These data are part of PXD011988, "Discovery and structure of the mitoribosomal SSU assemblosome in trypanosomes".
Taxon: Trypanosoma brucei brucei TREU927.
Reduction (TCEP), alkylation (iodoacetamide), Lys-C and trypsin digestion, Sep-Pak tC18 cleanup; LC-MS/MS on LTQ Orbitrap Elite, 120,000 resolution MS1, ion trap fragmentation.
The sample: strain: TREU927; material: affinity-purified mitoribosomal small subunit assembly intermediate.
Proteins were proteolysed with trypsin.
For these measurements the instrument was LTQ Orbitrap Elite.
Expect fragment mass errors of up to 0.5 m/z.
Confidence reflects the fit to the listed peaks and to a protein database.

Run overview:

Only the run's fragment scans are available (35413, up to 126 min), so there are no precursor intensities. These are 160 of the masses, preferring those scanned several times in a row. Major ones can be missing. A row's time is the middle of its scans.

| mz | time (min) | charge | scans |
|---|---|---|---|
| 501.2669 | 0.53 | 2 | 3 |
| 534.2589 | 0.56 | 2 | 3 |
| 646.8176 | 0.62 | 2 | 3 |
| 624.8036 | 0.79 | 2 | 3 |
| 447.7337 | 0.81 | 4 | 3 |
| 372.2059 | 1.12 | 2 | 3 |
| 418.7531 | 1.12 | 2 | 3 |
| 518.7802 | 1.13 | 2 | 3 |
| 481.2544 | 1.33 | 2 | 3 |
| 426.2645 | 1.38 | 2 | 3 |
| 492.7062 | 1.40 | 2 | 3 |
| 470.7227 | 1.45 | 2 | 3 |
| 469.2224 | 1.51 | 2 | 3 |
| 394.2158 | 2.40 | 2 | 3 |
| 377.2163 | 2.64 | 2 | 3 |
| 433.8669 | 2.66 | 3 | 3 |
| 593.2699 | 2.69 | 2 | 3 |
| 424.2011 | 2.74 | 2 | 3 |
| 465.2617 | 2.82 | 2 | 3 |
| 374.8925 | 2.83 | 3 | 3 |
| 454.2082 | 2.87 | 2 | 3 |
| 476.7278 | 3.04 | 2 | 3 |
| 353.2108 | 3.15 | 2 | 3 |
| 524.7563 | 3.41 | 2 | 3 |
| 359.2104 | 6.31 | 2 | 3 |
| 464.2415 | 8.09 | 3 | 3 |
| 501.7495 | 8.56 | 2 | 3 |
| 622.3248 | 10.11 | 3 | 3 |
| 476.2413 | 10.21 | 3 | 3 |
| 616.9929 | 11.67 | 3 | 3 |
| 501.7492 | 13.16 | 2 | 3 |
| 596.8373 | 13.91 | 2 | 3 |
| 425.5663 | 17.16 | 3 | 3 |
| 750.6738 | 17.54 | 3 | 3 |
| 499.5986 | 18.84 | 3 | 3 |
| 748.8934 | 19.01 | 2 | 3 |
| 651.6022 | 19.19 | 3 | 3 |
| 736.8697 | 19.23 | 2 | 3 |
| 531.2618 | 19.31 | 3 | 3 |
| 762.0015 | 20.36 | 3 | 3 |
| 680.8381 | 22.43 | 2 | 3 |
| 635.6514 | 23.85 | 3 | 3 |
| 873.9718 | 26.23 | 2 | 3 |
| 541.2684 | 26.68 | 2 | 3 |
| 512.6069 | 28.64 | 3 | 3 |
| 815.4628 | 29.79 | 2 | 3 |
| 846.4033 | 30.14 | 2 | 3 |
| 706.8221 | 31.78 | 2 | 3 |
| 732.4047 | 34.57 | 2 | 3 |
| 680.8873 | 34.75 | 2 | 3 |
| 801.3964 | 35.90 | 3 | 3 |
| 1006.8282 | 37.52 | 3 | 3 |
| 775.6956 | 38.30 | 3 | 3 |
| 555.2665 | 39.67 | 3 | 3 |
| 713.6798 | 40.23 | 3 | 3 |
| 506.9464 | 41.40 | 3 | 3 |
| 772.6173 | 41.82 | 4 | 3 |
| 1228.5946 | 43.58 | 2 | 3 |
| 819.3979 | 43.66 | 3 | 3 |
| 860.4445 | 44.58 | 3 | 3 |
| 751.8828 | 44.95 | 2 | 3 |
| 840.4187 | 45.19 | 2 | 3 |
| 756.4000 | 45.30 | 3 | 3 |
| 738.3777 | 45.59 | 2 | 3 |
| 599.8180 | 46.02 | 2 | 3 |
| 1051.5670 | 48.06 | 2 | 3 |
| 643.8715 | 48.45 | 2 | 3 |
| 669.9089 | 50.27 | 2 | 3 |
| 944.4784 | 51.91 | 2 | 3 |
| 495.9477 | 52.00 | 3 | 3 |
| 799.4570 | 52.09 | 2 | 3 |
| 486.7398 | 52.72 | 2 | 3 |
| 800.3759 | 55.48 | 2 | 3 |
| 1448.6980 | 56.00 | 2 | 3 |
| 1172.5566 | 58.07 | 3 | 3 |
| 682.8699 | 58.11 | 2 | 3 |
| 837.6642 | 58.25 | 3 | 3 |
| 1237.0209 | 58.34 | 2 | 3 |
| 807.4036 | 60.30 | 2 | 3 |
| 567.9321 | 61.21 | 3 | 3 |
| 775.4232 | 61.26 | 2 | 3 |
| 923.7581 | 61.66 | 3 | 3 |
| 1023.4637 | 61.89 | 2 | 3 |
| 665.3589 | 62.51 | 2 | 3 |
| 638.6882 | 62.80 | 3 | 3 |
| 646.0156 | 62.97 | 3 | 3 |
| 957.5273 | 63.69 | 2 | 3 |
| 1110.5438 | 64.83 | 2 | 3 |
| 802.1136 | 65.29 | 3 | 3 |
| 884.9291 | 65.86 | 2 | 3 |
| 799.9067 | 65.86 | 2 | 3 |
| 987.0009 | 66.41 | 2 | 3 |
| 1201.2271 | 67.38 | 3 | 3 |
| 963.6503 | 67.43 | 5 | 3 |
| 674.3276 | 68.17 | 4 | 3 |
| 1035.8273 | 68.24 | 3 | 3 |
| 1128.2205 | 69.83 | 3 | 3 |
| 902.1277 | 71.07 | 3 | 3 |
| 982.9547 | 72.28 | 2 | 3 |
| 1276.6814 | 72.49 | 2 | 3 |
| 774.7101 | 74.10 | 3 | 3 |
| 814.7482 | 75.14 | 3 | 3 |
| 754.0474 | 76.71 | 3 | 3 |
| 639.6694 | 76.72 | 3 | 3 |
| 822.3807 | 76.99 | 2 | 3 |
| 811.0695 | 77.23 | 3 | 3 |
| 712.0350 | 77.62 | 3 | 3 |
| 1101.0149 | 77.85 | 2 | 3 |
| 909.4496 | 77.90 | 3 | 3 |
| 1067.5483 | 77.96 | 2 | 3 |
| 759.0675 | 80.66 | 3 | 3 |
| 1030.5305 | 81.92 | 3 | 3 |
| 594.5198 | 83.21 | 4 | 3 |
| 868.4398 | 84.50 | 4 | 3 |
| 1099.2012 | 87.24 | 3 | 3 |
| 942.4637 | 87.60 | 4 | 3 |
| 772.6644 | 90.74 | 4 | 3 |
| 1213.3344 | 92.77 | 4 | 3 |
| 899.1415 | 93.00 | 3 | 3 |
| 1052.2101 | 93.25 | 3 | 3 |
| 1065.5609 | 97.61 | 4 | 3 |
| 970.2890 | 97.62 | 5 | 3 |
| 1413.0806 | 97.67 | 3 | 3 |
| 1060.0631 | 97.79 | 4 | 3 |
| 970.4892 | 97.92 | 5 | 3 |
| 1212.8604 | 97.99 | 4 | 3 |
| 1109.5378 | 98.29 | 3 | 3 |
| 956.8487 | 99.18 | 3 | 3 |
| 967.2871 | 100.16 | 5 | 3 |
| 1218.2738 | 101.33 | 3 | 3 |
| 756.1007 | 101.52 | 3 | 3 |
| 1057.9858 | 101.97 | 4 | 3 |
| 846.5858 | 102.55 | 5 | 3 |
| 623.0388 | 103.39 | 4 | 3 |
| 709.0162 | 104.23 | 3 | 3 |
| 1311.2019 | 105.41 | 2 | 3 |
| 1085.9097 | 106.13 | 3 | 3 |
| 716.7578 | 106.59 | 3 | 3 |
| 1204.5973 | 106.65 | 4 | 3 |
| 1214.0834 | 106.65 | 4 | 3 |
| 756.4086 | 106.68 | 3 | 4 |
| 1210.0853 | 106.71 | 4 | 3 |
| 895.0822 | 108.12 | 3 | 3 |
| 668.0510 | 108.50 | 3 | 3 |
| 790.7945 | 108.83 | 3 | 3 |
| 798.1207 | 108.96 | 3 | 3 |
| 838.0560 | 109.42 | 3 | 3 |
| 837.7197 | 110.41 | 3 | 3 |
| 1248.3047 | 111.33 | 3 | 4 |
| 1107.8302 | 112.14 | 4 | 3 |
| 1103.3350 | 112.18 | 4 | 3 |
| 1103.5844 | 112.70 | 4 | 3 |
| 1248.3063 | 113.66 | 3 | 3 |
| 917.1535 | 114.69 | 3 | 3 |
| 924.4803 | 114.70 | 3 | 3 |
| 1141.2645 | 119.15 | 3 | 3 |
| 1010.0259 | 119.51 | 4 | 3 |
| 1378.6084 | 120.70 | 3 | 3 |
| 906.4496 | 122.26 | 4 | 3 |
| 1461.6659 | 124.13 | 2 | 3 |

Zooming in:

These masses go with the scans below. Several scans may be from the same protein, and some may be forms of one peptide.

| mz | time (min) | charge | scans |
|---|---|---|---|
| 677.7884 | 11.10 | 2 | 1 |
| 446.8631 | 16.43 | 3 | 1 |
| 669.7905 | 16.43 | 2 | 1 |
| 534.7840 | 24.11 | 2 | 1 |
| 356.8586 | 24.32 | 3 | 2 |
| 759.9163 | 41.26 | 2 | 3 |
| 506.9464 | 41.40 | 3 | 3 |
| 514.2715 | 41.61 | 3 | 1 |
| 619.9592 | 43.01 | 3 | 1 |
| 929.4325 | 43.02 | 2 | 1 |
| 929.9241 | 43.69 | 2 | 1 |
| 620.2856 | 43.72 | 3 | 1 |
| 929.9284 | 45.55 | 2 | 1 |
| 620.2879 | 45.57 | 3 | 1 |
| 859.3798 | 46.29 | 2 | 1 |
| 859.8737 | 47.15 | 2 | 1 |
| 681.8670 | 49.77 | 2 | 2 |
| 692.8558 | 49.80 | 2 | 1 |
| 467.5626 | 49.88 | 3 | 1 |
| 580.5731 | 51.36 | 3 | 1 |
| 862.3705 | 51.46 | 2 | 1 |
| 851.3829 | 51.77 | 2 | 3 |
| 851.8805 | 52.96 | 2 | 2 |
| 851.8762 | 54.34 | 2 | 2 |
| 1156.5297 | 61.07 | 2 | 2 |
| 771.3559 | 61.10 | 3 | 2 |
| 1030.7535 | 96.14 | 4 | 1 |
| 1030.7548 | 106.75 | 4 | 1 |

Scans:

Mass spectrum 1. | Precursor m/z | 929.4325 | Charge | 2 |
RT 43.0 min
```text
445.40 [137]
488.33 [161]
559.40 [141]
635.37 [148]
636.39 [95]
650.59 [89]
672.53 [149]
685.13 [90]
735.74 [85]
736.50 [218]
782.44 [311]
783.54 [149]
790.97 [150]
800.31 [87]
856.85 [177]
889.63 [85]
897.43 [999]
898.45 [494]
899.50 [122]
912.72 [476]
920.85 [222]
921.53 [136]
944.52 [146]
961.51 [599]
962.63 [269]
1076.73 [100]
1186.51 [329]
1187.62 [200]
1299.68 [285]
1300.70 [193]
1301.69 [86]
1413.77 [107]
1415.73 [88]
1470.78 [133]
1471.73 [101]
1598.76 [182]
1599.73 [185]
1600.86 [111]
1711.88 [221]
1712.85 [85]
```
Best hit: RMAEFFDC[Carbamidomethyl]ELNGQLK, confident, 99%
From: RESC1/2 CYTH-like domain-containing protein (28H13.250, Q586X1)
Explained peaks: 897.43 [b7], 961.51 [y8], 898.45 [b7 iso1], 1186.51 [b9], 782.44 [b6], 1299.68 [b10], 962.63 [y8 iso1], 920.85 [precursor-H2O 2+], 1711.88 [b14], 1187.62 [b9 iso1], 1300.70 [b10 iso1], 1599.73 [b13 iso1], 1598.76 [b13], 488.33 [b4], 672.53 [y6], 635.37 [b5], 944.52 [y8-NH3], 559.40 [y5], 445.40 [y4], 1470.78 [b12], 1413.77 [b11], 1471.73 [b12 iso1], 1076.73 [y9], 650.59 [b10 2+], 1712.85 [b14 iso1]

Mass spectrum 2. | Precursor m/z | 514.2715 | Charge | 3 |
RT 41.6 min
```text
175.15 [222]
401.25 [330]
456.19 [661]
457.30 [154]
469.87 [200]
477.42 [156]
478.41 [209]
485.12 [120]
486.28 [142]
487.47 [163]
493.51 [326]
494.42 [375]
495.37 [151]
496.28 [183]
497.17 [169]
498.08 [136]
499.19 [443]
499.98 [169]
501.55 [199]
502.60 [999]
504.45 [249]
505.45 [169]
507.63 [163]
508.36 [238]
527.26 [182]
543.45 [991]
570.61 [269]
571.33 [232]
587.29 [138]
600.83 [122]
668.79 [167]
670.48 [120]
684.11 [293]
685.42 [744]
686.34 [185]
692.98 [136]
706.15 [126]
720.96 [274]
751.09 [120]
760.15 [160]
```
Best hit: RIADAYLEADILR + a sodium ion in place of a proton (+21.982 Da) (site open), likely, 75%
From: RESC1/2 CYTH-like domain-containing protein (28H13.250, Q586X1), if the peptide is right
Explained peaks: 502.60 [b9 2+], 543.45 [y9 2+], 456.19 [b4], 401.25 [y3], 493.51 [b9-H2O 2+], 684.11 [b12 2+ or y12-H2O 2+], 570.61 [b10 2+], 175.15 [y1], 527.26 [b5], 507.63 [y8 2+], 457.30 [b4 iso1], 692.98 [y12 2+], 600.83 [y10 2+]

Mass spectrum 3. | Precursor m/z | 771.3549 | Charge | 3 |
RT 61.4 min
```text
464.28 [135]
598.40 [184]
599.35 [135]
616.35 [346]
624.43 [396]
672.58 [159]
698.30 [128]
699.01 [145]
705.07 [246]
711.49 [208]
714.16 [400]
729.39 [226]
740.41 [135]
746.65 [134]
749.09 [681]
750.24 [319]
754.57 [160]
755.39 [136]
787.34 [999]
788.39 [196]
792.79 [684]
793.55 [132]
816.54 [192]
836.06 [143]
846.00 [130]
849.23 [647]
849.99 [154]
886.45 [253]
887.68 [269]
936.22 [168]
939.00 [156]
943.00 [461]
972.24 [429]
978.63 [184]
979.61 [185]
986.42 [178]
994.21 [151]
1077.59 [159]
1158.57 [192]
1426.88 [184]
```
Best hit: DSVQSVLSPELGDVVYC[Carbamidomethyl]C[Carbamidomethyl]ER, probable, 90%
From: RESC1/2 CYTH-like domain-containing protein (28H13.250, Q586X1)
Explained peaks: 787.34 [y5], 792.79 [y13 2+], 749.09 [y12 2+], 849.23 [y14 2+], 714.16 [b14 2+], 624.43 [y4], 616.35 [b6], 886.45 [y6], 705.07 [b14-H2O 2+], 729.39 [b7], 711.49 [b7-H2O], 788.39 [y5 iso1], 816.54 [b8], 1426.88 [b14], 754.57 [b15-H2O 2+], 836.06 [b16-H2O 2+], 464.28 [y3]

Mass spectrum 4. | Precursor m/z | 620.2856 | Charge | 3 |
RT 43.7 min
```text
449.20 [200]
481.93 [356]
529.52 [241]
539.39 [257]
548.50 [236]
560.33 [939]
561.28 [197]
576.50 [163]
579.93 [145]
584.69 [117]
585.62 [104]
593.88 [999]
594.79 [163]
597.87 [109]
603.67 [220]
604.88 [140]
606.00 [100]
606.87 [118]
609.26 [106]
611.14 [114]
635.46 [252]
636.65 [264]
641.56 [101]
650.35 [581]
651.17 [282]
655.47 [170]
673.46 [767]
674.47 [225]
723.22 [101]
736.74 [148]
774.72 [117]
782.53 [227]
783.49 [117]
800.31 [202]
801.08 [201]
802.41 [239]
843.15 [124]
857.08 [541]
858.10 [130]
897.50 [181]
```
Against scan 1, this peptide measures about 0.98 Da heavier. Shared peaks include that scan's b5, b6, b7 and b10 2+.
Best hit: RMAEFFDC[Carbamidomethyl]ELN[Deamidated]GQLK, probable, 85%; else RMAEFFDC[Carbamidomethyl]ELNGQ[Deamidated]LK, unlikely, 5%
From: RESC1/2 CYTH-like domain-containing protein (28H13.250, Q586X1)
Explained peaks, assuming the first: 593.88 [b9 2+], 560.33 [y5], 673.46 [y6], 650.35 [b10 2+], 857.08 [b14 2+], 481.93 [y8 2+], 539.39 [y9 2+], 635.46 [b5], 529.52 [b8 2+], 802.41 [y7], 782.53 [b6], 674.47 [y6 iso1], 800.31 [b13 2+], 449.20 [b7 2+], 561.28 [y5 iso1], 897.50 [b7], 655.47 [y6-H2O], 783.49 [b6 iso1]

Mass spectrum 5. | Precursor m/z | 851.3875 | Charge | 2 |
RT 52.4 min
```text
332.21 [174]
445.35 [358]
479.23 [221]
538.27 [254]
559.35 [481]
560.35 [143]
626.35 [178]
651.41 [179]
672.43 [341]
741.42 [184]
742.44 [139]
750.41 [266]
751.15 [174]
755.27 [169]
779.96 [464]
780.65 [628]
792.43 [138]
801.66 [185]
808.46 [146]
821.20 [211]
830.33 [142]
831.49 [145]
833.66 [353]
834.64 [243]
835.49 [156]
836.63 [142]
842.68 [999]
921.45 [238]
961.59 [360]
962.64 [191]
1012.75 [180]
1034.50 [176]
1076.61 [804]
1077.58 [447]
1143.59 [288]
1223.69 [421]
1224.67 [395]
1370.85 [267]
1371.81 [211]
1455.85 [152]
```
Relative to scan 1, this peptide measures about 156.09 Da lighter. The peaks in common include scan 1's y4, y5, y6, y8 and y9. Moved by the same mass: that scan's b4 to 332.21 (b3 here), b5 to 479.23 (b4 here), b6 to 626.35 (b5 here), b7 to 741.42 (b6 here), b10 to 1143.59 (b9 here).
Best hit: MAEFFDC[Carbamidomethyl]ELNGQLK, confident, 99%
From: RESC1/2 CYTH-like domain-containing protein (28H13.250, Q586X1)
Explained peaks: 842.68 [precursor-H2O 2+], 1076.61 [y9], 559.35 [y5], 1077.58 [y9 iso1], 1223.69 [y10], 1224.67 [y10 iso1], 961.59 [y8], 445.35 [y4], 672.43 [y6], 1143.59 [b9], 1370.85 [y11], 750.41 [y12 2+], 479.23 [b4], 1371.81 [y11 iso1], 962.64 [y8 iso1], 801.66 [y7], 741.42 [b6], 626.35 [b5], 332.21 [b3], 560.35 [y5 iso1]

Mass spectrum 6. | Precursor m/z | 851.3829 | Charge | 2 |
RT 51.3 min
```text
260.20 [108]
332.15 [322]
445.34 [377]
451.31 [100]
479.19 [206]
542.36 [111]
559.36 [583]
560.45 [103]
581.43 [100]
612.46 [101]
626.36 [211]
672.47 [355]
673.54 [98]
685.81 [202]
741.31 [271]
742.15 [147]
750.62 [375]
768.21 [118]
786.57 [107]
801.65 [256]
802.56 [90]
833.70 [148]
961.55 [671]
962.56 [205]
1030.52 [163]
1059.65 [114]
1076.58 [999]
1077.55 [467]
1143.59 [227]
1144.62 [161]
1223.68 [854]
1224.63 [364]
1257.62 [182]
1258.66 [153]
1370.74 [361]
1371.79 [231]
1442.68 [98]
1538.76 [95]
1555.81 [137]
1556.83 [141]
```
Same precursor as scan 5. Recurring here: scan 5's y5, y6, y7, y8, y9, y10, y11 and y12 2+.
Best hit: MAEFFDC[Carbamidomethyl]ELNGQLK, confident, 99%
From: RESC1/2 CYTH-like domain-containing protein (28H13.250, Q586X1)
Explained peaks: 1076.58 [y9], 1223.68 [y10], 961.55 [y8], 559.36 [y5], 1077.55 [y9 iso1], 445.34 [y4], 750.62 [y12 2+], 1224.63 [y10 iso1], 1370.74 [y11], 672.47 [y6], 332.15 [b3], 741.31 [b6], 801.65 [y7], 1371.79 [y11 iso1], 1143.59 [b9], 626.36 [b5], 479.19 [b4], 962.56 [y8 iso1], 685.81 [y11 2+], 1257.62 [b10], 1030.52 [b8], 1144.62 [b9 iso1], 1258.66 [b10 iso1], 742.15 [b6 iso1], 1556.83 [b13 iso1], 1555.81 [b13], 542.36 [y5-NH3], 260.20 [y2], 560.45 [y5 iso1], 612.46 [y10 2+], 451.31 [a4], 673.54 [y6 iso1], 1442.68 [b12], 1538.76 [b13-NH3], 802.56 [y7 iso1]

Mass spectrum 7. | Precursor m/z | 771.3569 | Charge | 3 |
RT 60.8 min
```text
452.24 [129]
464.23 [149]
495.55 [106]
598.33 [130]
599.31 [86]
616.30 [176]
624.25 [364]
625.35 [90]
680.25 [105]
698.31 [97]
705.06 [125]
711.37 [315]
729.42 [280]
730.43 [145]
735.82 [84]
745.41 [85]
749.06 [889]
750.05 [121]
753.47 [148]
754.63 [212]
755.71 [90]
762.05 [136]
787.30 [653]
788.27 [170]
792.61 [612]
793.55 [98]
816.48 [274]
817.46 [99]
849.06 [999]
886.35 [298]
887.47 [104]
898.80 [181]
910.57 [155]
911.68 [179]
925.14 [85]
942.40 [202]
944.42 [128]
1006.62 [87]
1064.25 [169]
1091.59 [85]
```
Same precursor as scan 3. The peaks in common include scan 3's b8, y3, y4, y5, y6, y12 2+, y13 2+ and y14 2+.
Best hit: DSVQSVLSPELGDVVYC[Carbamidomethyl]C[Carbamidomethyl]ER, probable, 90%
From: RESC1/2 CYTH-like domain-containing protein (28H13.250, Q586X1)
Explained peaks: 849.06 [y14 2+], 749.06 [y12 2+], 787.30 [y5], 792.61 [y13 2+], 624.25 [y4], 711.37 [b7-H2O], 886.35 [y6], 729.42 [b7], 816.48 [b8], 754.63 [b15-H2O 2+], 616.30 [b6], 788.27 [y5 iso1], 464.23 [y3], 730.43 [b7 iso1], 705.06 [b14-H2O 2+], 887.47 [y6 iso1], 817.46 [b8 iso1], 625.35 [y4 iso1], 925.14 [b17 2+]

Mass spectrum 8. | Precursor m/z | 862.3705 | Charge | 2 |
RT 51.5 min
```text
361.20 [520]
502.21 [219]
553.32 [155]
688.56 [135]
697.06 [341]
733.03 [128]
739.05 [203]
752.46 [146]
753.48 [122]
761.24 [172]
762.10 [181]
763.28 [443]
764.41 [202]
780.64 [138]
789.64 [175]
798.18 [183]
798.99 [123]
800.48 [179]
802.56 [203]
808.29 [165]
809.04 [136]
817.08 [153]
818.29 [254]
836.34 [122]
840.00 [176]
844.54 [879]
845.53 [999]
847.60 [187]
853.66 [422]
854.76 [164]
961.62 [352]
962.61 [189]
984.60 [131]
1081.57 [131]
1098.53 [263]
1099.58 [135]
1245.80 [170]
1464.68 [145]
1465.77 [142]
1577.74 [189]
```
Against scan 5, the neutral mass is about 21.97 Da heavier. Recurring here: scan 5's y8. Shifted by that mass: scan 5's b6 to 763.28, y9 to 1098.53, y10 to 1245.80.
Best hit: MAEFFDC[Carbamidomethyl]ELNGQLK + a sodium ion in place of a proton (+21.982 Da) (site open), probable, 90%
From: RESC1/2 CYTH-like domain-containing protein (28H13.250, Q586X1)
Explained peaks: 763.28 [b6], 853.66 [precursor-H2O 2+], 961.62 [y8], 697.06 [y11 2+], 1098.53 [y9], 764.41 [b6 iso1], 962.61 [y8 iso1], 1577.74 [b13], 1245.80 [y10], 752.46 [y12-H2O 2+], 1464.68 [b12], 1465.77 [b12 iso1], 1099.58 [y9 iso1], 1081.57 [y9-NH3]

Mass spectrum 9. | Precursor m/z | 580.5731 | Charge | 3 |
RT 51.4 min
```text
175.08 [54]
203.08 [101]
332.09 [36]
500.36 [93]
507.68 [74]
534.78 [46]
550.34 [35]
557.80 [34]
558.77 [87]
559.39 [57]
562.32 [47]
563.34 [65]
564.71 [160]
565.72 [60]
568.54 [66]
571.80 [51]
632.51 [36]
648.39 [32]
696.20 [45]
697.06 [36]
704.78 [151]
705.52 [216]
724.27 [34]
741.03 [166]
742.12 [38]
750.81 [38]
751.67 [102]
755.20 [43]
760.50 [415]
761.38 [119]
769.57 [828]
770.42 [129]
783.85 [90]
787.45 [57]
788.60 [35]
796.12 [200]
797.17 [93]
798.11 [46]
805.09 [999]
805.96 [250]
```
Best hit: MAEFFDC[Carbamidomethyl]ELNGQLK, carrying a calcium ion in place of two protons (+37.947 Da) at an undetermined site, possible, 40%
From: RESC1/2 CYTH-like domain-containing protein (28H13.250, Q586X1), if the peptide is right
Explained peaks: 805.09 [y13 2+], 769.57 [y12 2+], 760.50 [y12-H2O 2+], 741.03 [b12 2+], 704.78 [y11 2+], 203.08 [b2], 500.36 [y8 2+], 559.39 [y5], 175.08 [a2], 534.78 [b8 2+], 332.09 [b3], 557.80 [y9 2+], 648.39 [b10 2+]

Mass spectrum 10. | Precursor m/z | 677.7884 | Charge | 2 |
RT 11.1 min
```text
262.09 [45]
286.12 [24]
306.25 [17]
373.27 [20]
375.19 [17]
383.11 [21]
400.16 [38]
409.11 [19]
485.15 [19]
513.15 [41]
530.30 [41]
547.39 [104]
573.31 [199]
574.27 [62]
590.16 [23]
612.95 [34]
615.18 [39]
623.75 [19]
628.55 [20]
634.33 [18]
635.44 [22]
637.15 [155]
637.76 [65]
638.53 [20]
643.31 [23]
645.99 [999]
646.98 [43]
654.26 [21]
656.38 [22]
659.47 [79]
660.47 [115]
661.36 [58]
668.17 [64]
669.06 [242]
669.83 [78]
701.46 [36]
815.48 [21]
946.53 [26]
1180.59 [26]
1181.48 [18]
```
Best hit: C[Carbamidomethyl]TM[Oxidation]MNKPWDR, probable, 85%; else C[Carbamidomethyl]TMM[Oxidation]NKPWDR, unlikely, 10%
From: RESC1/2 CYTH-like domain-containing protein (28H13.250, Q586X1)
Explained peaks, assuming the first: 669.06 [precursor-H2O 2+], 573.31 [y4], 637.15 [b5-NH3], 547.39 [y8 2+], 574.27 [y4 iso1], 262.09 [b2], 701.46 [y5], 1180.59 [b9], 946.53 [y7], 654.26 [b5], 815.48 [y6], 1181.48 [b9 iso1]

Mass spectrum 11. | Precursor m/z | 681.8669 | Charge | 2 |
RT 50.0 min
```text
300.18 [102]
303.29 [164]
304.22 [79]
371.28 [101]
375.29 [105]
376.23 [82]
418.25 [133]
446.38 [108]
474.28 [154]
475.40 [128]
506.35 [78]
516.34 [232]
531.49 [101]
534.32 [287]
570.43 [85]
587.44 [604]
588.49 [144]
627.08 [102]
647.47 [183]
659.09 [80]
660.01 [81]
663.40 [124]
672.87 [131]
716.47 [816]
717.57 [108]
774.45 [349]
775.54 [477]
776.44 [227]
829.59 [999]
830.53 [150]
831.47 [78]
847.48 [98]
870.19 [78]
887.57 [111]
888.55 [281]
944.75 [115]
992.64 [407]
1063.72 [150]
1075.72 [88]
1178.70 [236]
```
Best hit: IADAYLEADILR, confident, 99%
From: RESC1/2 CYTH-like domain-containing protein (28H13.250, Q586X1)
Explained peaks: 829.59 [y7], 716.47 [y6], 587.44 [y5], 992.64 [y8], 534.32 [b5], 1178.70 [y10], 516.34 [b5-H2O or y4], 647.47 [b6], 830.53 [y7 iso1], 1063.72 [y9], 588.49 [y5 iso1], 672.87 [precursor-H2O 2+], 717.57 [y6 iso1], 300.18 [b3], 371.28 [b4], 847.48 [b8], 1075.72 [b10], 570.43 [y5-NH3], 506.35 [a5]

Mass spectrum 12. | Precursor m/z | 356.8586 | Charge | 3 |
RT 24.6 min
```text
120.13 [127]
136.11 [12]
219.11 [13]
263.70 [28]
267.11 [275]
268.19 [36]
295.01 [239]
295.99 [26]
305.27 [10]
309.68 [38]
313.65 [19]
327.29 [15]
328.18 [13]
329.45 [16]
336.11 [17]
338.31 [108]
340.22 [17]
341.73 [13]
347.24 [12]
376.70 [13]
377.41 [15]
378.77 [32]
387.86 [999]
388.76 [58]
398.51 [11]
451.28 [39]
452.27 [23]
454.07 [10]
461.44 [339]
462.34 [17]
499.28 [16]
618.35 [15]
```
Best hit: FFVSHYIR, confident, 99%
From: RESC1/2 CYTH-like domain-containing protein (28H13.250, Q586X1)
Explained peaks: 387.86 [y6 2+], 461.44 [y7 2+], 267.11 [a2], 295.01 [b2 or y4 2+], 120.13 [imm F], 338.31 [y5 2+], 451.28 [y3], 309.68 [b5 2+], 378.77 [y6-H2O 2+]

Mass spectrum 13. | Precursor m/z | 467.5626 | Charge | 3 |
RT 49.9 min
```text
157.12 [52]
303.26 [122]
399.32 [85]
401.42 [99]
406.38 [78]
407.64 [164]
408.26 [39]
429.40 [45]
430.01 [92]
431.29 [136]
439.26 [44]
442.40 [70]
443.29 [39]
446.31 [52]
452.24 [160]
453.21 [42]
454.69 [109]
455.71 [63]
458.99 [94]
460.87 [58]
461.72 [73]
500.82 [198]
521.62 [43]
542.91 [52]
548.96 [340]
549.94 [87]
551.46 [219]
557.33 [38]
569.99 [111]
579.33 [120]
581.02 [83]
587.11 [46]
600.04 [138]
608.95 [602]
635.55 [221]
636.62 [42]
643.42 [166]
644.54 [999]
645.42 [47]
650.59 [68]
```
Best hit: IADAYLEADILR, carrying a calcium ion in place of two protons (+37.947 Da) at an undetermined site, possible, 40%
From: RESC1/2 CYTH-like domain-containing protein (28H13.250, Q586X1), if the peptide is right
Explained peaks: 644.54 [y11 2+], 608.95 [y10 2+], 551.46 [y9 2+], 500.82 [b9 2+], 407.64 [b7 2+], 401.42 [y3], 461.72 [precursor-H2O 3+], 557.33 [b10 2+]

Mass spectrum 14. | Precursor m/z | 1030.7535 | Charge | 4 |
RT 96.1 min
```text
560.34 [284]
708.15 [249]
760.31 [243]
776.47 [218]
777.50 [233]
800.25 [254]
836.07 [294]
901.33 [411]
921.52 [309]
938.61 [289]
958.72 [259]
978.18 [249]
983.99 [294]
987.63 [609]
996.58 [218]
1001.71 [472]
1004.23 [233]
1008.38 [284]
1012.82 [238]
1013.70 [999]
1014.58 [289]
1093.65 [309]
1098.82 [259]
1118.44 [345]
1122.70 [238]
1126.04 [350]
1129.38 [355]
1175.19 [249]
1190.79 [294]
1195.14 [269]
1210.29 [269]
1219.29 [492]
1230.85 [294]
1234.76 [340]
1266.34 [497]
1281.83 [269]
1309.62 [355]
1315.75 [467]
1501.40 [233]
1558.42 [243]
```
Best hit: HLYAQHPYAWFAIASESNVAAMESLAAALNMSIQQER selected as M+1, possible, 60%; else HLYAQ[Deamidated]HPYAWFAIASESNVAAMESLAAALNMSIQQER, unlikely, 15%
From: RESC1/2 CYTH-like domain-containing protein (28H13.250, Q586X1), if the peptide is right
Explained peaks, assuming the first: 1315.75 [b36 3+], 1129.38 [b20 2+], 1118.44 [y9], 1093.65 [b19 2+], 560.34 [y4], 958.72 [y18-H2O 2+], 800.25 [b13 2+], 708.15 [b11 2+], 760.31 [y6], 1501.40 [b28 2+]

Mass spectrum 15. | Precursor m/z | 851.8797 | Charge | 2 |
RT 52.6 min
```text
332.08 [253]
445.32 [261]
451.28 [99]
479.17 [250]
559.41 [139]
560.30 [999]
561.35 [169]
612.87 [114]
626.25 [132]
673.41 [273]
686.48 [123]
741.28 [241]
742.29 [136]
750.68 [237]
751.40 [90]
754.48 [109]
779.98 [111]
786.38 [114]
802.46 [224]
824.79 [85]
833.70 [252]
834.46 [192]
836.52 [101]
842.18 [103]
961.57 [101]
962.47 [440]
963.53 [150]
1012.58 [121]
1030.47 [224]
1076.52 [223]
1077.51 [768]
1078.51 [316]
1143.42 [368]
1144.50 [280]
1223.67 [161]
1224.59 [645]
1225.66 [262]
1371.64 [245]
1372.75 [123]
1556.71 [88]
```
Compared with scan 5, the neutral mass is about 0.98 Da heavier. Shared peaks include that scan's b3, b4, b5, b6, b9 and y4.
Best hit: MAEFFDC[Carbamidomethyl]ELN[Deamidated]GQLK, probable, 95%
From: RESC1/2 CYTH-like domain-containing protein (28H13.250, Q586X1)
Explained peaks: 560.30 [y5], 1077.51 [y9], 1224.59 [y10], 962.47 [y8], 1143.42 [b9], 1078.51 [y9 iso1], 1144.50 [b9 iso1], 673.41 [y6], 1225.66 [y10 iso1], 445.32 [y4], 332.08 [b3], 479.17 [b4], 1371.64 [y11], 741.28 [b6], 1030.47 [b8], 802.46 [y7], 561.35 [y5 iso1], 963.53 [y8 iso1], 742.29 [b6 iso1], 626.25 [b5], 686.48 [y11 2+], 1372.75 [y11 iso1], 612.87 [y10 2+], 786.38 [y13 2+], 451.28 [a4], 1556.71 [b13]

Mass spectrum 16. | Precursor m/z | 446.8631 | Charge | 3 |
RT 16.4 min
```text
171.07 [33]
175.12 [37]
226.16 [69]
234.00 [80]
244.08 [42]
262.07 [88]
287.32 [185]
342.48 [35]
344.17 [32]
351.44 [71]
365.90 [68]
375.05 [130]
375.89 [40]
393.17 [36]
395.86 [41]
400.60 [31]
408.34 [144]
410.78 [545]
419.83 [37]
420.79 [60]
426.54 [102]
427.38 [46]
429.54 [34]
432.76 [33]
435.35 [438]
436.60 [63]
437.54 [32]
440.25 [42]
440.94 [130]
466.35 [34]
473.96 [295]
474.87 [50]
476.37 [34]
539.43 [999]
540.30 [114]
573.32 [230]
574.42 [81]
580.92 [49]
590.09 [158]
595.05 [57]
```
Against scan 10, the neutral mass is about 15.99 Da lighter. The peaks in common include scan 10's b2 and y4. Shifted by that mass, divided by the ion's charge: that scan's y8 2+ to 539.43.
Best hit: C[Carbamidomethyl]TMMNKPWDR, confident, 99%
From: RESC1/2 CYTH-like domain-containing protein (28H13.250, Q586X1)
Explained peaks: 539.43 [y8 2+], 473.96 [y7 2+], 573.32 [y4], 287.32 [y4 2+], 590.09 [y9 2+], 408.34 [y6 2+], 440.94 [precursor-H2O 3+], 262.07 [b2], 574.42 [y4 iso1], 234.00 [a2], 244.08 [b2-H2O], 175.12 [y1], 393.17 [b3], 476.37 [y3]

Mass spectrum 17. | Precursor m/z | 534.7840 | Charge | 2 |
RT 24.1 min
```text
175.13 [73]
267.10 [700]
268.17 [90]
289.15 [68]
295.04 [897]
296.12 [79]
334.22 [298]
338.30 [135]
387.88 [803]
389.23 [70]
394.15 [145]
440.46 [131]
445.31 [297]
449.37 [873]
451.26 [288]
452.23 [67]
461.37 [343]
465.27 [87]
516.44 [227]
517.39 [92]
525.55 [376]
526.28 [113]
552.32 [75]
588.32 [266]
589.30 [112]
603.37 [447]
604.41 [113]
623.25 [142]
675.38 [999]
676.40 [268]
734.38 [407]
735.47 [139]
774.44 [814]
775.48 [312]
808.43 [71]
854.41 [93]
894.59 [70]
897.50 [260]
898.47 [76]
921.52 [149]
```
The same neutral mass as scan 12, in a different charge state and at about the same time. Shared peaks include scan 12's y3, y5 2+, y6 2+ and y7 2+.
Best hit: FFVSHYIR, confident, 99%
From: RESC1/2 CYTH-like domain-containing protein (28H13.250, Q586X1)
Explained peaks: 675.38 [y5], 295.04 [b2 or y4 2+], 774.44 [y6], 387.88 [y6 2+], 267.10 [a2], 525.55 [precursor-H2O 2+], 461.37 [y7 2+], 775.48 [y6 iso1], 451.26 [y3], 676.40 [y5 iso1], 588.32 [y4], 921.52 [y7], 394.15 [b3], 338.30 [y5 2+], 589.30 [y4 iso1], 175.13 [y1], 894.59 [b7], 452.23 [y3 iso1]

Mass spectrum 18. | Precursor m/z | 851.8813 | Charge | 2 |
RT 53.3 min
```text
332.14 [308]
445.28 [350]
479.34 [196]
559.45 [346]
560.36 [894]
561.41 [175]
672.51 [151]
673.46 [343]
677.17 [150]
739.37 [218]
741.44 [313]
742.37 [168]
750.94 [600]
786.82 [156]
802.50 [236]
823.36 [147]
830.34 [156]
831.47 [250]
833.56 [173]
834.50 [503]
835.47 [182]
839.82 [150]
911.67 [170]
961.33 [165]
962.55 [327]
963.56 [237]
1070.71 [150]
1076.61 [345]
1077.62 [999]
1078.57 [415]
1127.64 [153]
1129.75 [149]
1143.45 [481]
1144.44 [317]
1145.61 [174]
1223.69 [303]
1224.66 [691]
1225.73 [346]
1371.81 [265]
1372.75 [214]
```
Same precursor as scan 15. The peaks in common include that scan's y5, y6, y7, y8, y9, y10, y11 and y13 2+.
Best hit: MAEFFDC[Carbamidomethyl]ELN[Deamidated]GQLK, probable, 90%
From: RESC1/2 CYTH-like domain-containing protein (28H13.250, Q586X1)
Explained peaks: 1077.62 [y9], 560.36 [y5], 1224.66 [y10], 750.94 [y12 2+], 1143.45 [b9], 1078.57 [y9 iso1], 445.28 [y4], 1225.73 [y10 iso1], 673.46 [y6], 962.55 [y8], 1144.44 [b9 iso1], 741.44 [b6], 332.14 [b3], 1371.81 [y11], 963.56 [y8 iso1], 802.50 [y7], 1372.75 [y11 iso1], 479.34 [b4], 561.41 [y5 iso1], 742.37 [b6 iso1], 786.82 [y13 2+]

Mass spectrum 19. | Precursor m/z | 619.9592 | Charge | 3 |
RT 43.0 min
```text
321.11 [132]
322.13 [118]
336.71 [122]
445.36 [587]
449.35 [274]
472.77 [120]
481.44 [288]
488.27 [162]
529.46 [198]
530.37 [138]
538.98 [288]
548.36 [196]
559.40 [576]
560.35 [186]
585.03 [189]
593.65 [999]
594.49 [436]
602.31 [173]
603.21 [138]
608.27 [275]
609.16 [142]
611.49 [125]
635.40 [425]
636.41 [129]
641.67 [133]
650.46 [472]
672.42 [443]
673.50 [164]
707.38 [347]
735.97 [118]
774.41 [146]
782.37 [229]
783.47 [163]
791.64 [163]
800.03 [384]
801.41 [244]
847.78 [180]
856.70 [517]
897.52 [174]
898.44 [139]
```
Same neutral mass as scan 1, in a different charge state and at about the same time. Shared peaks include scan 1's b4, b5, b6, b7, b10 2+, y4, y5 and y6.
Best hit: RMAEFFDC[Carbamidomethyl]ELNGQLK, confident, 99%
From: RESC1/2 CYTH-like domain-containing protein (28H13.250, Q586X1)
Explained peaks: 593.65 [b9 2+], 445.36 [y4], 559.40 [y5], 856.70 [b14 2+], 650.46 [b10 2+], 672.42 [y6], 635.40 [b5], 800.03 [b13 2+], 707.38 [b11 2+], 481.44 [y8 2+], 538.98 [y9 2+], 449.35 [b7 2+], 801.41 [y7], 782.37 [b6], 529.46 [b8 2+], 585.03 [b9-H2O 2+], 560.35 [y5 iso1], 897.52 [b7], 673.50 [y6 iso1], 488.27 [b4], 636.41 [b5 iso1], 735.97 [b12 2+]

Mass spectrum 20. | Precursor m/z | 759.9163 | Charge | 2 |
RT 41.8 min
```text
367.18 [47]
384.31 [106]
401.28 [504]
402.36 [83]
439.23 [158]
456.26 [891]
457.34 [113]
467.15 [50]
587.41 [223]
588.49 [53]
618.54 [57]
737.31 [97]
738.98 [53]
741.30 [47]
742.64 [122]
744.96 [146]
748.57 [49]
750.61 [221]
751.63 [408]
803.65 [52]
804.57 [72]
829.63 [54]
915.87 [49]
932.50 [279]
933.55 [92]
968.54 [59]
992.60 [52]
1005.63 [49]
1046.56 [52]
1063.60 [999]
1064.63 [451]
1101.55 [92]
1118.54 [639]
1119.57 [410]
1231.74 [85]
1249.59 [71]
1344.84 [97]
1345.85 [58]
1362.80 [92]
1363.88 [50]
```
Against scan 11, the neutral mass is about 156.10 Da heavier. Recurring here: that scan's y5, y7, y8 and y9. Shifted by that mass: scan 11's b3 to 456.26 (b4 here), b6 to 803.65 (b7 here), b10 to 1231.74 (b11 here).
Best hit: RIADAYLEADILR, confident, 99%
From: RESC1/2 CYTH-like domain-containing protein (28H13.250, Q586X1)
Explained peaks: 1063.60 [y9], 456.26 [b4], 1118.54 [b10], 401.28 [y3], 1064.63 [y9 iso1], 1119.57 [b10 iso1], 932.50 [b8], 587.41 [y5], 439.23 [b4-NH3], 457.34 [b4 iso1], 384.31 [y3-NH3], 1344.84 [b12], 1101.55 [b10-NH3], 933.55 [b8 iso1], 1362.80 [y12], 1231.74 [b11], 402.36 [y3 iso1], 1249.59 [y11], 1345.85 [b12 iso1], 829.63 [y7], 588.49 [y5 iso1], 992.60 [y8], 1046.56 [y9-NH3], 803.65 [b7], 1363.88 [y12 iso1]

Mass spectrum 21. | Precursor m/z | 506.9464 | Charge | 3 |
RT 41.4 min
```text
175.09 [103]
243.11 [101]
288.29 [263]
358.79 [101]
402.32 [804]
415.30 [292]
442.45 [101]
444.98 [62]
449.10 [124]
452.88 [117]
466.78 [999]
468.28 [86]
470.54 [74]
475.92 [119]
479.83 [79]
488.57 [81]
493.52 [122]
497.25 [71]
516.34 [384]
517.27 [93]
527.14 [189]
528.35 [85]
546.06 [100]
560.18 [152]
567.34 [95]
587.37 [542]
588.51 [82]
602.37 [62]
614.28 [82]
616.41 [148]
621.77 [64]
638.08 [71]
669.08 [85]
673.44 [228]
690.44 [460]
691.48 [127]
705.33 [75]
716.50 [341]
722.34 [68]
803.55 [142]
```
Relative to scan 11, the neutral mass is about 156.10 Da heavier. Shared peaks include scan 11's y5 and y6. Moved by the same mass: scan 11's b5 to 690.44 (b6 here), b6 to 803.55 (b7 here).
Best hit: RIADAYLEADILR, confident, 99%
From: RESC1/2 CYTH-like domain-containing protein (28H13.250, Q586X1)
Explained peaks: 466.78 [b8 2+], 402.32 [b7 2+], 587.37 [y5], 690.44 [b6], 516.34 [y4], 716.50 [y6], 415.30 [y7 2+], 288.29 [y2], 560.18 [b10 2+], 616.41 [b11 2+ or y11-H2O 2+], 803.55 [b7], 691.48 [b6 iso1], 493.52 [b9-H2O 2+], 175.09 [y1], 358.79 [y6 2+], 517.27 [y4 iso1], 588.51 [y5 iso1], 497.25 [y8 2+]

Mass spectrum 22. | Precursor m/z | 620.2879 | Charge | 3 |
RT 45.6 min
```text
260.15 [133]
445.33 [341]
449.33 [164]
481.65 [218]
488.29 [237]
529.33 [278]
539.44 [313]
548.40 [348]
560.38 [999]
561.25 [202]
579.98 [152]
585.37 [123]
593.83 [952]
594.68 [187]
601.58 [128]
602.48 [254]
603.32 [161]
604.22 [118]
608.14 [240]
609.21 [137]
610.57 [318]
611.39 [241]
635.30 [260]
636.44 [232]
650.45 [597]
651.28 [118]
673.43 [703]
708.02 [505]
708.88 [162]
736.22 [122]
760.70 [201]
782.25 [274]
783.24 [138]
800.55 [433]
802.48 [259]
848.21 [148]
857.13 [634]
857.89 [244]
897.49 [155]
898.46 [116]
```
The same precursor as scan 4, but 2 min later. The peaks in common include scan 4's b10 2+, b13 2+, b14 2+, y5, y6, y7, y8 2+ and y9 2+.
Best hit: RMAEFFDC[Carbamidomethyl]ELN[Deamidated]GQLK, confident, 99%
From: RESC1/2 CYTH-like domain-containing protein (28H13.250, Q586X1)
Explained peaks: 560.38 [y5], 593.83 [b9 2+], 673.43 [y6], 857.13 [b14 2+], 650.45 [b10 2+], 708.02 [b11 2+], 800.55 [b13 2+], 445.33 [y4], 539.44 [y9 2+], 529.33 [b8 2+], 635.30 [b5], 802.48 [y7], 488.29 [b4], 481.65 [y8 2+], 561.25 [y5 iso1], 449.33 [b7 2+], 897.49 [b7], 260.15 [y2 or a2], 736.22 [b12 2+]

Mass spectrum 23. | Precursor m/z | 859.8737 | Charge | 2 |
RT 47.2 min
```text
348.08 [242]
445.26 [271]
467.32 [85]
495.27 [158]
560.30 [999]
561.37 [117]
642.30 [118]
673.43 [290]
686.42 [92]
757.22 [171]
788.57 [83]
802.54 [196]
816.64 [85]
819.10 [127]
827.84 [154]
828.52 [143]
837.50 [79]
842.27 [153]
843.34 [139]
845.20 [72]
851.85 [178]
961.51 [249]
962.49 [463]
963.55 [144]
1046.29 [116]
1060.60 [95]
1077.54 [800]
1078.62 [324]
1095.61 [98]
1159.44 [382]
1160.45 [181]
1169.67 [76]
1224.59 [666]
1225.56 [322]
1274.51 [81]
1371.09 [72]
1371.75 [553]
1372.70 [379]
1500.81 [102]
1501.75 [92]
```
Relative to scan 18, the neutral mass is about 15.98 Da heavier. Recurring here: scan 18's y4, y5, y6, y7, y8, y9, y10 and y11. Moved by the same mass: that scan's b3 to 348.08, b4 to 495.27, b6 to 757.22, b9 to 1159.44.
Best hit: M[Oxidation]AEFFDC[Carbamidomethyl]ELN[Deamidated]GQLK, confident, 99%
From: RESC1/2 CYTH-like domain-containing protein (28H13.250, Q586X1)
Explained peaks: 560.30 [y5], 1077.54 [y9], 1224.59 [y10], 1371.75 [y11], 962.49 [y8], 1159.44 [b9], 1372.70 [y11 iso1], 1078.62 [y9 iso1], 1225.56 [y10 iso1], 673.43 [y6], 445.26 [y4], 348.08 [b3], 802.54 [y7], 1160.45 [b9 iso1], 851.85 [precursor-NH3 2+], 757.22 [b6], 495.27 [b4], 963.55 [y8 iso1], 642.30 [b5], 561.37 [y5 iso1], 1046.29 [b8], 1500.81 [y12], 1501.75 [y12 iso1], 686.42 [y11 2+], 467.32 [a4], 1274.51 [b10]

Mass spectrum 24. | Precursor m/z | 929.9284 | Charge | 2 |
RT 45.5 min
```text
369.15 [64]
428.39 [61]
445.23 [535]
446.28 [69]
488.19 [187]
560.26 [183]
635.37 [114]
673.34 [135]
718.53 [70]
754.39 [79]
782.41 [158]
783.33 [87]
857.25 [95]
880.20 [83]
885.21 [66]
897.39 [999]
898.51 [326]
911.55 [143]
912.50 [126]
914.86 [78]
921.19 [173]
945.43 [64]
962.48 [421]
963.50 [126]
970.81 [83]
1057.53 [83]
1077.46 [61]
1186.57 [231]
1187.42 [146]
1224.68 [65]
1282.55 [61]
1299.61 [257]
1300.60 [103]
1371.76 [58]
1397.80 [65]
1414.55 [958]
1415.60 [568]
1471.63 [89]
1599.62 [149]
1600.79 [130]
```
Same neutral mass as scan 22, in a different charge state and at about the same time. Shared peaks include scan 22's b4, b5, b7, y4, y5 and y6.
Best hit: RMAEFFDC[Carbamidomethyl]ELN[Deamidated]GQLK, confident, 99%
From: RESC1/2 CYTH-like domain-containing protein (28H13.250, Q586X1)
Explained peaks: 897.39 [b7], 1414.55 [b11], 1415.60 [b11 iso1], 445.23 [y4], 962.48 [y8], 898.51 [b7 iso1], 1299.61 [b10], 1186.57 [b9], 488.19 [b4], 560.26 [y5], 921.19 [precursor-H2O 2+], 782.41 [b6], 1599.62 [b13], 1187.42 [b9 iso1], 673.34 [y6], 1600.79 [b13 iso1], 963.50 [y8 iso1], 635.37 [b5], 1300.60 [b10 iso1], 1471.63 [b12], 783.33 [b6 iso1], 1057.53 [b8], 754.39 [a6], 446.28 [y4 iso1], 1224.68 [y10], 945.43 [y8-NH3], 428.39 [y4-NH3], 1077.46 [y9], 1282.55 [b10-NH3], 1371.76 [y11]

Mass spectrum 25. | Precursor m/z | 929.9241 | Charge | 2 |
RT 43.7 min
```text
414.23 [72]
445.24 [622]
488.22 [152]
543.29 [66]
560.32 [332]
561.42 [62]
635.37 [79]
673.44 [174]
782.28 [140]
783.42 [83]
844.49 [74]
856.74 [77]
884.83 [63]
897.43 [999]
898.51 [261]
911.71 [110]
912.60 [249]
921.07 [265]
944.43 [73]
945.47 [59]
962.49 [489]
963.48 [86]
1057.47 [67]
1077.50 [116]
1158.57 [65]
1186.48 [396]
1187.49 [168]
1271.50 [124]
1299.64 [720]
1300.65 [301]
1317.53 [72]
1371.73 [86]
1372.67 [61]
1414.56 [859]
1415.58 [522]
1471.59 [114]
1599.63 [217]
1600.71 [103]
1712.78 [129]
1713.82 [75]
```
The same neutral mass as scan 4, in a different charge state and at about the same time. The peaks in common include that scan's b5, b6, b7, y5 and y6.
Best hit: RMAEFFDC[Carbamidomethyl]ELN[Deamidated]GQLK, confident, 99%
From: RESC1/2 CYTH-like domain-containing protein (28H13.250, Q586X1)
Explained peaks: 897.43 [b7], 1414.56 [b11], 1299.64 [b10], 445.24 [y4], 1415.58 [b11 iso1], 962.49 [y8], 1186.48 [b9], 560.32 [y5], 1300.65 [b10 iso1], 921.07 [precursor-H2O 2+], 898.51 [b7 iso1], 1599.63 [b13], 673.44 [y6], 1187.49 [b9 iso1], 488.22 [b4], 782.28 [b6], 1712.78 [b14], 1271.50 [a10], 1077.50 [y9], 1471.59 [b12], 1600.71 [b13 iso1], 1371.73 [y11], 963.48 [y8 iso1], 783.42 [b6 iso1], 635.37 [b5], 1713.82 [b14 iso1], 944.43 [y8-H2O], 1057.47 [b8], 543.29 [y5-NH3], 1158.57 [a9], 561.42 [y5 iso1], 1372.67 [y11 iso1]

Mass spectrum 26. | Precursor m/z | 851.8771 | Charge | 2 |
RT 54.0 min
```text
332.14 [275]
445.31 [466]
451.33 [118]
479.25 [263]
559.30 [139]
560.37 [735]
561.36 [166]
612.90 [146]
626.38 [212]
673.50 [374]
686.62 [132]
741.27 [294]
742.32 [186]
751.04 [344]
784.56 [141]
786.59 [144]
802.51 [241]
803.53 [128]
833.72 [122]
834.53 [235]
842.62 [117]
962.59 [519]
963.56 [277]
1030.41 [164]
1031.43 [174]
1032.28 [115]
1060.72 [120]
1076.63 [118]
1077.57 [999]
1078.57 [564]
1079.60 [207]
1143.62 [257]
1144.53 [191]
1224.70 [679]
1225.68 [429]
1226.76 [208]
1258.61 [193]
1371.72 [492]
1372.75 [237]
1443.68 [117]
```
The same precursor as scan 15. Shared peaks include that scan's y7, y8, y9, y10, y10 2+, y11, y11 2+ and y13 2+.
Best hit: MAEFFDC[Carbamidomethyl]ELN[Deamidated]GQLK, confident, 98%
From: RESC1/2 CYTH-like domain-containing protein (28H13.250, Q586X1)
Explained peaks: 1077.57 [y9], 560.37 [y5], 1224.70 [y10], 1078.57 [y9 iso1], 962.59 [y8], 1371.72 [y11], 445.31 [y4], 1225.68 [y10 iso1], 673.50 [y6], 751.04 [y12 2+], 741.27 [b6], 963.56 [y8 iso1], 332.14 [b3], 479.25 [b4], 1143.62 [b9], 802.51 [y7], 1372.75 [y11 iso1], 626.38 [b5], 1258.61 [b10], 1144.53 [b9 iso1], 561.36 [y5 iso1], 1030.41 [b8], 612.90 [y10 2+], 786.59 [y13 2+], 784.56 [y7-H2O], 686.62 [y11 2+], 803.53 [y7 iso1], 451.33 [a4], 1443.68 [b12]

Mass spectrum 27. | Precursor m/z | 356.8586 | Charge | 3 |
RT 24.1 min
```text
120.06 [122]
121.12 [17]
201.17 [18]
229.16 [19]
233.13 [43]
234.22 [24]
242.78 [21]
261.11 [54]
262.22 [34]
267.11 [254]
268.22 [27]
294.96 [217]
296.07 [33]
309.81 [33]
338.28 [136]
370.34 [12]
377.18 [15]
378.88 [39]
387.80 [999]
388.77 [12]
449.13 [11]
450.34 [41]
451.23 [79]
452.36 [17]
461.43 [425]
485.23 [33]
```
Same precursor as scan 12. Shared peaks include that scan's b5 2+, y3, y5 2+, y6 2+ and y7 2+.
Best hit: FFVSHYIR, confident, 99%
From: RESC1/2 CYTH-like domain-containing protein (28H13.250, Q586X1)
Explained peaks: 387.80 [y6 2+], 461.43 [y7 2+], 267.11 [a2], 294.96 [y4 2+ or b2], 338.28 [y5 2+], 120.06 [imm F], 451.23 [y3], 309.81 [b5 2+], 452.36 [y3 iso1]

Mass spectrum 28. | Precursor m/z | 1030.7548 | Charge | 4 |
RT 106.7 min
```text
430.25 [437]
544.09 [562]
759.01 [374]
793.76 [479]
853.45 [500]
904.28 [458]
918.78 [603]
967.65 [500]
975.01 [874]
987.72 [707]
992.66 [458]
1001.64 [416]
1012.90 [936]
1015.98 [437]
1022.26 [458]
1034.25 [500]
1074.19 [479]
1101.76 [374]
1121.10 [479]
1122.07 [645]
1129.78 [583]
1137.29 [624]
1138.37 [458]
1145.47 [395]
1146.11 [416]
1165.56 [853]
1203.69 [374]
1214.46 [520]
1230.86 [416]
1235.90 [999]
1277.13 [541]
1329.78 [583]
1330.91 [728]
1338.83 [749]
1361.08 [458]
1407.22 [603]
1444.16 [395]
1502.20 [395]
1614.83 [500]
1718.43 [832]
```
Best hit: not identified

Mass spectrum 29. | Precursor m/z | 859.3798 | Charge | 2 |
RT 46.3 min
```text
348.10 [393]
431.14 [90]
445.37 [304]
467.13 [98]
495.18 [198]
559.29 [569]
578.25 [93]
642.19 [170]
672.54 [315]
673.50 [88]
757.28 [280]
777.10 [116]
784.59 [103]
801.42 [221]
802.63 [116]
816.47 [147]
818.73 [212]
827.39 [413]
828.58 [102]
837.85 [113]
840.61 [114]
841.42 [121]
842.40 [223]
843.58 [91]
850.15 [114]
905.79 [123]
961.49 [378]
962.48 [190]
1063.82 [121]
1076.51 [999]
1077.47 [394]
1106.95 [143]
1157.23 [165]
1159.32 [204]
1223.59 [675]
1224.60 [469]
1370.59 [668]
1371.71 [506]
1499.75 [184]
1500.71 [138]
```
Relative to scan 23, the neutral mass is about 0.99 Da lighter. Recurring here: scan 23's b3, b4, b5, b6, b9 and y4.
Best hit: M[Oxidation]AEFFDC[Carbamidomethyl]ELNGQLK, confident, 99%
From: RESC1/2 CYTH-like domain-containing protein (28H13.250, Q586X1)
Explained peaks: 1076.51 [y9], 1223.59 [y10], 1370.59 [y11], 559.29 [y5], 1371.71 [y11 iso1], 1224.60 [y10 iso1], 1077.47 [y9 iso1], 348.10 [b3], 961.49 [y8], 672.54 [y6], 445.37 [y4], 757.28 [b6], 801.42 [y7], 1159.32 [b9], 495.18 [b4], 962.48 [y8 iso1], 1499.75 [y12], 642.19 [b5], 1500.71 [y12 iso1], 777.10 [y13-H2O 2+], 850.15 [precursor-H2O 2+], 467.13 [a4], 673.50 [y6 iso1]

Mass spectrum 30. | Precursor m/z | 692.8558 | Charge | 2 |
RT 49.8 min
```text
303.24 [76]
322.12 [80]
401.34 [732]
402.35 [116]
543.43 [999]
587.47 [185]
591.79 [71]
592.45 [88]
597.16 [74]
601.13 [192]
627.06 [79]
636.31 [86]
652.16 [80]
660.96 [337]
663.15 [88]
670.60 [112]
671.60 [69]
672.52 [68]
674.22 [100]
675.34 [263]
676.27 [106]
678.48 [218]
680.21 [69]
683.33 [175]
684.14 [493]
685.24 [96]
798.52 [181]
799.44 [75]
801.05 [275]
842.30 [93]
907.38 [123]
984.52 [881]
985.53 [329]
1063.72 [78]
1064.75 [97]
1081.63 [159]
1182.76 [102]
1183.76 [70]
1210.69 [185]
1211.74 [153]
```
Relative to scan 11, the neutral mass is about 21.98 Da heavier. The peaks in common include scan 11's y5 and y9. Moved by the same mass: that scan's b3 to 322.12.
Best hit: IADAYLEADILR with a sodium ion in place of a proton (+21.982 Da) (unlocalised), probable, 90%
From: RESC1/2 CYTH-like domain-containing protein (28H13.250, Q586X1)
Explained peaks: 984.52 [b9], 401.34 [y3], 684.14 [precursor-H2O 2+], 985.53 [b9 iso1], 601.13 [y10 2+], 1210.69 [b11], 587.47 [y5], 798.52 [b7], 1211.74 [b11 iso1], 402.35 [y3 iso1], 636.31 [y11 2+], 322.12 [b3], 1063.72 [y9], 799.44 [b7 iso1], 591.79 [y10-H2O 2+]

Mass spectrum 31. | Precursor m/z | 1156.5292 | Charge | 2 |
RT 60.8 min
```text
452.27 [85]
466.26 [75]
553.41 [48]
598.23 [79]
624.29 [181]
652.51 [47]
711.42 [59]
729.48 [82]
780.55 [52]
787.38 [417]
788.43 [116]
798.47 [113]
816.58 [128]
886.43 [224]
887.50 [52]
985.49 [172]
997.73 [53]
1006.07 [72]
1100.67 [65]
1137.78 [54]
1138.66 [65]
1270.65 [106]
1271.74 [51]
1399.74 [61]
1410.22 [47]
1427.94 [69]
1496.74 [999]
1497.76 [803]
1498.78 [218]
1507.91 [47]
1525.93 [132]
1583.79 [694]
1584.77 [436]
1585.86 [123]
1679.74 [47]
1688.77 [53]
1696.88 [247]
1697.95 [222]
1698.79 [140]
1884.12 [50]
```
The same neutral mass as scan 3, at another charge. Recurring here: that scan's b7, b8, y4, y5 and y6.
Best hit: DSVQSVLSPELGDVVYC[Carbamidomethyl]C[Carbamidomethyl]ER, confident, 99%
From: RESC1/2 CYTH-like domain-containing protein (28H13.250, Q586X1)
Explained peaks: 1496.74 [y12], 1497.76 [y12 iso1], 1583.79 [y13], 1584.77 [y13 iso1], 787.38 [y5], 1696.88 [y14], 886.43 [y6], 1697.95 [y14 iso1], 624.29 [y4], 985.49 [y7], 1525.93 [b15], 816.58 [b8], 788.43 [y5 iso1], 798.47 [b8-H2O], 1270.65 [y10], 729.48 [b7], 598.23 [b6-H2O], 1006.07 [y17 2+], 1138.66 [b11-NH3], 1100.67 [y8], 1399.74 [y11], 711.42 [b7-H2O], 1137.78 [b11-H2O], 887.50 [y6 iso1], 1271.74 [y10 iso1], 1507.91 [b15-H2O], 1679.74 [y14-NH3]

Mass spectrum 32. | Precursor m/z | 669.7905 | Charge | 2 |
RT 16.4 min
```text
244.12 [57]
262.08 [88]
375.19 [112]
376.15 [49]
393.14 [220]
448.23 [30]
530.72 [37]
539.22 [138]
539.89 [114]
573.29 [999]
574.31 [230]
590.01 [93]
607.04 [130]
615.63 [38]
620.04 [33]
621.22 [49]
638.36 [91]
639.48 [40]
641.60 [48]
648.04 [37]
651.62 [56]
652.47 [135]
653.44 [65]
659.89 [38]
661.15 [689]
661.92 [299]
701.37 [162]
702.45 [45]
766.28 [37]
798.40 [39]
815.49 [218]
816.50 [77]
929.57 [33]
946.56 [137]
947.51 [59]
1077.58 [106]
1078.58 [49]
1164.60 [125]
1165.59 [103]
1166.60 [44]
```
Same neutral mass as scan 16, in a different charge state and at about the same time. Shared peaks include scan 16's b2, b3, y4, y8 2+ and y9 2+.
Best hit: C[Carbamidomethyl]TMMNKPWDR, confident, 99%
From: RESC1/2 CYTH-like domain-containing protein (28H13.250, Q586X1)
Explained peaks: 573.29 [y4], 661.15 [precursor-H2O 2+], 574.31 [y4 iso1], 393.14 [b3], 815.49 [y6], 701.37 [y5], 539.22 [y8 2+], 946.56 [y7], 1164.60 [b9], 375.19 [b3-H2O], 1077.58 [y8], 1165.59 [b9 iso1], 590.01 [y9 2+], 638.36 [b5], 262.08 [b2], 816.50 [y6 iso1], 947.51 [y7 iso1], 244.12 [b2-H2O], 1078.58 [y8 iso1], 621.22 [b5-NH3], 702.45 [y5 iso1], 639.48 [b5 iso1], 798.40 [y6-NH3], 766.28 [b6], 929.57 [y7-NH3]

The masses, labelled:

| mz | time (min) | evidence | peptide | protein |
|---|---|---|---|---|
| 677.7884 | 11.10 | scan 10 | C[Carbamidomethyl]TM[Oxidation]MNKPWDR (site uncertain) | 28H13.250 |
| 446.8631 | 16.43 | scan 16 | C[Carbamidomethyl]TMMNKPWDR | 28H13.250 |
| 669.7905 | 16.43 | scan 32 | C[Carbamidomethyl]TMMNKPWDR | 28H13.250 |
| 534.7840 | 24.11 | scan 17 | FFVSHYIR | 28H13.250 |
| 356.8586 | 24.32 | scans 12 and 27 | FFVSHYIR | 28H13.250 |
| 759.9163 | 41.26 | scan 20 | RIADAYLEADILR | 28H13.250 |
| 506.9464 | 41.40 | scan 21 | RIADAYLEADILR | 28H13.250 |
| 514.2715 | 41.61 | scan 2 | RIADAYLEADILR plus a sodium ion in place of a proton (+21.982 Da), site not determined (uncertain) | 28H13.250, if the peptide is right |
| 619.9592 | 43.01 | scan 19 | RMAEFFDC[Carbamidomethyl]ELNGQLK | 28H13.250 |
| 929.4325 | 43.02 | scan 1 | RMAEFFDC[Carbamidomethyl]ELNGQLK | 28H13.250 |
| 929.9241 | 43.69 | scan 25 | RMAEFFDC[Carbamidomethyl]ELN[Deamidated]GQLK | 28H13.250 |
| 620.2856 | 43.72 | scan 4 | RMAEFFDC[Carbamidomethyl]ELN[Deamidated]GQLK (site uncertain) | 28H13.250 |
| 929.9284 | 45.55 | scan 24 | RMAEFFDC[Carbamidomethyl]ELN[Deamidated]GQLK | 28H13.250 |
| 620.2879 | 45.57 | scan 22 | RMAEFFDC[Carbamidomethyl]ELN[Deamidated]GQLK | 28H13.250 |
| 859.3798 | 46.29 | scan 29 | M[Oxidation]AEFFDC[Carbamidomethyl]ELNGQLK | 28H13.250 |
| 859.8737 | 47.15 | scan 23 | M[Oxidation]AEFFDC[Carbamidomethyl]ELN[Deamidated]GQLK | 28H13.250 |
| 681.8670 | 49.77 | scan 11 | IADAYLEADILR | 28H13.250 |
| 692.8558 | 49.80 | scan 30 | IADAYLEADILR with a sodium ion in place of a proton (+21.982 Da) (unlocalised) | 28H13.250 |
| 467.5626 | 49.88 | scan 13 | IADAYLEADILR + a calcium ion in place of two protons (+37.947 Da) (site open) (only a guess) | 28H13.250, if the peptide is right |
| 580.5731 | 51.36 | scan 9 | MAEFFDC[Carbamidomethyl]ELNGQLK with a calcium ion in place of two protons (+37.947 Da) (unlocalised) (only a guess) | 28H13.250, if the peptide is right |
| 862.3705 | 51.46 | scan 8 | MAEFFDC[Carbamidomethyl]ELNGQLK with a sodium ion in place of a proton (+21.982 Da); the site is not settled | 28H13.250 |
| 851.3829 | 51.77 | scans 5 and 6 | MAEFFDC[Carbamidomethyl]ELNGQLK | 28H13.250 |
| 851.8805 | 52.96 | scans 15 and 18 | MAEFFDC[Carbamidomethyl]ELN[Deamidated]GQLK | 28H13.250 |
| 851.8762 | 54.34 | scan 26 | MAEFFDC[Carbamidomethyl]ELN[Deamidated]GQLK | 28H13.250 |
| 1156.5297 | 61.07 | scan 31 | DSVQSVLSPELGDVVYC[Carbamidomethyl]C[Carbamidomethyl]ER | 28H13.250 |
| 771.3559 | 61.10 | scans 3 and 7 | DSVQSVLSPELGDVVYC[Carbamidomethyl]C[Carbamidomethyl]ER | 28H13.250 |
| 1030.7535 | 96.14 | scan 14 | HLYAQHPYAWFAIASESNVAAMESLAAALNMSIQQER selected as M+1 (uncertain) | 28H13.250, if the peptide is right |
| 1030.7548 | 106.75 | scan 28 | unknown | - |

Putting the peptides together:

- Scans 1, 3, 4, 5, 6, 7, 8, 10, 11, 12, 15, 16, 17, 18, 19, 20, 21, 22, 23, 24, 25, 26, 27, 29, 30, 31 and 32: 7 peptides of RESC1/2 CYTH-like domain-containing protein (28H13.250, Q586X1). These scans cover residues 316-348, 367-379 and 383-402 of its 492 residues. Scans 2, 9, 13 and 14 may belong here too.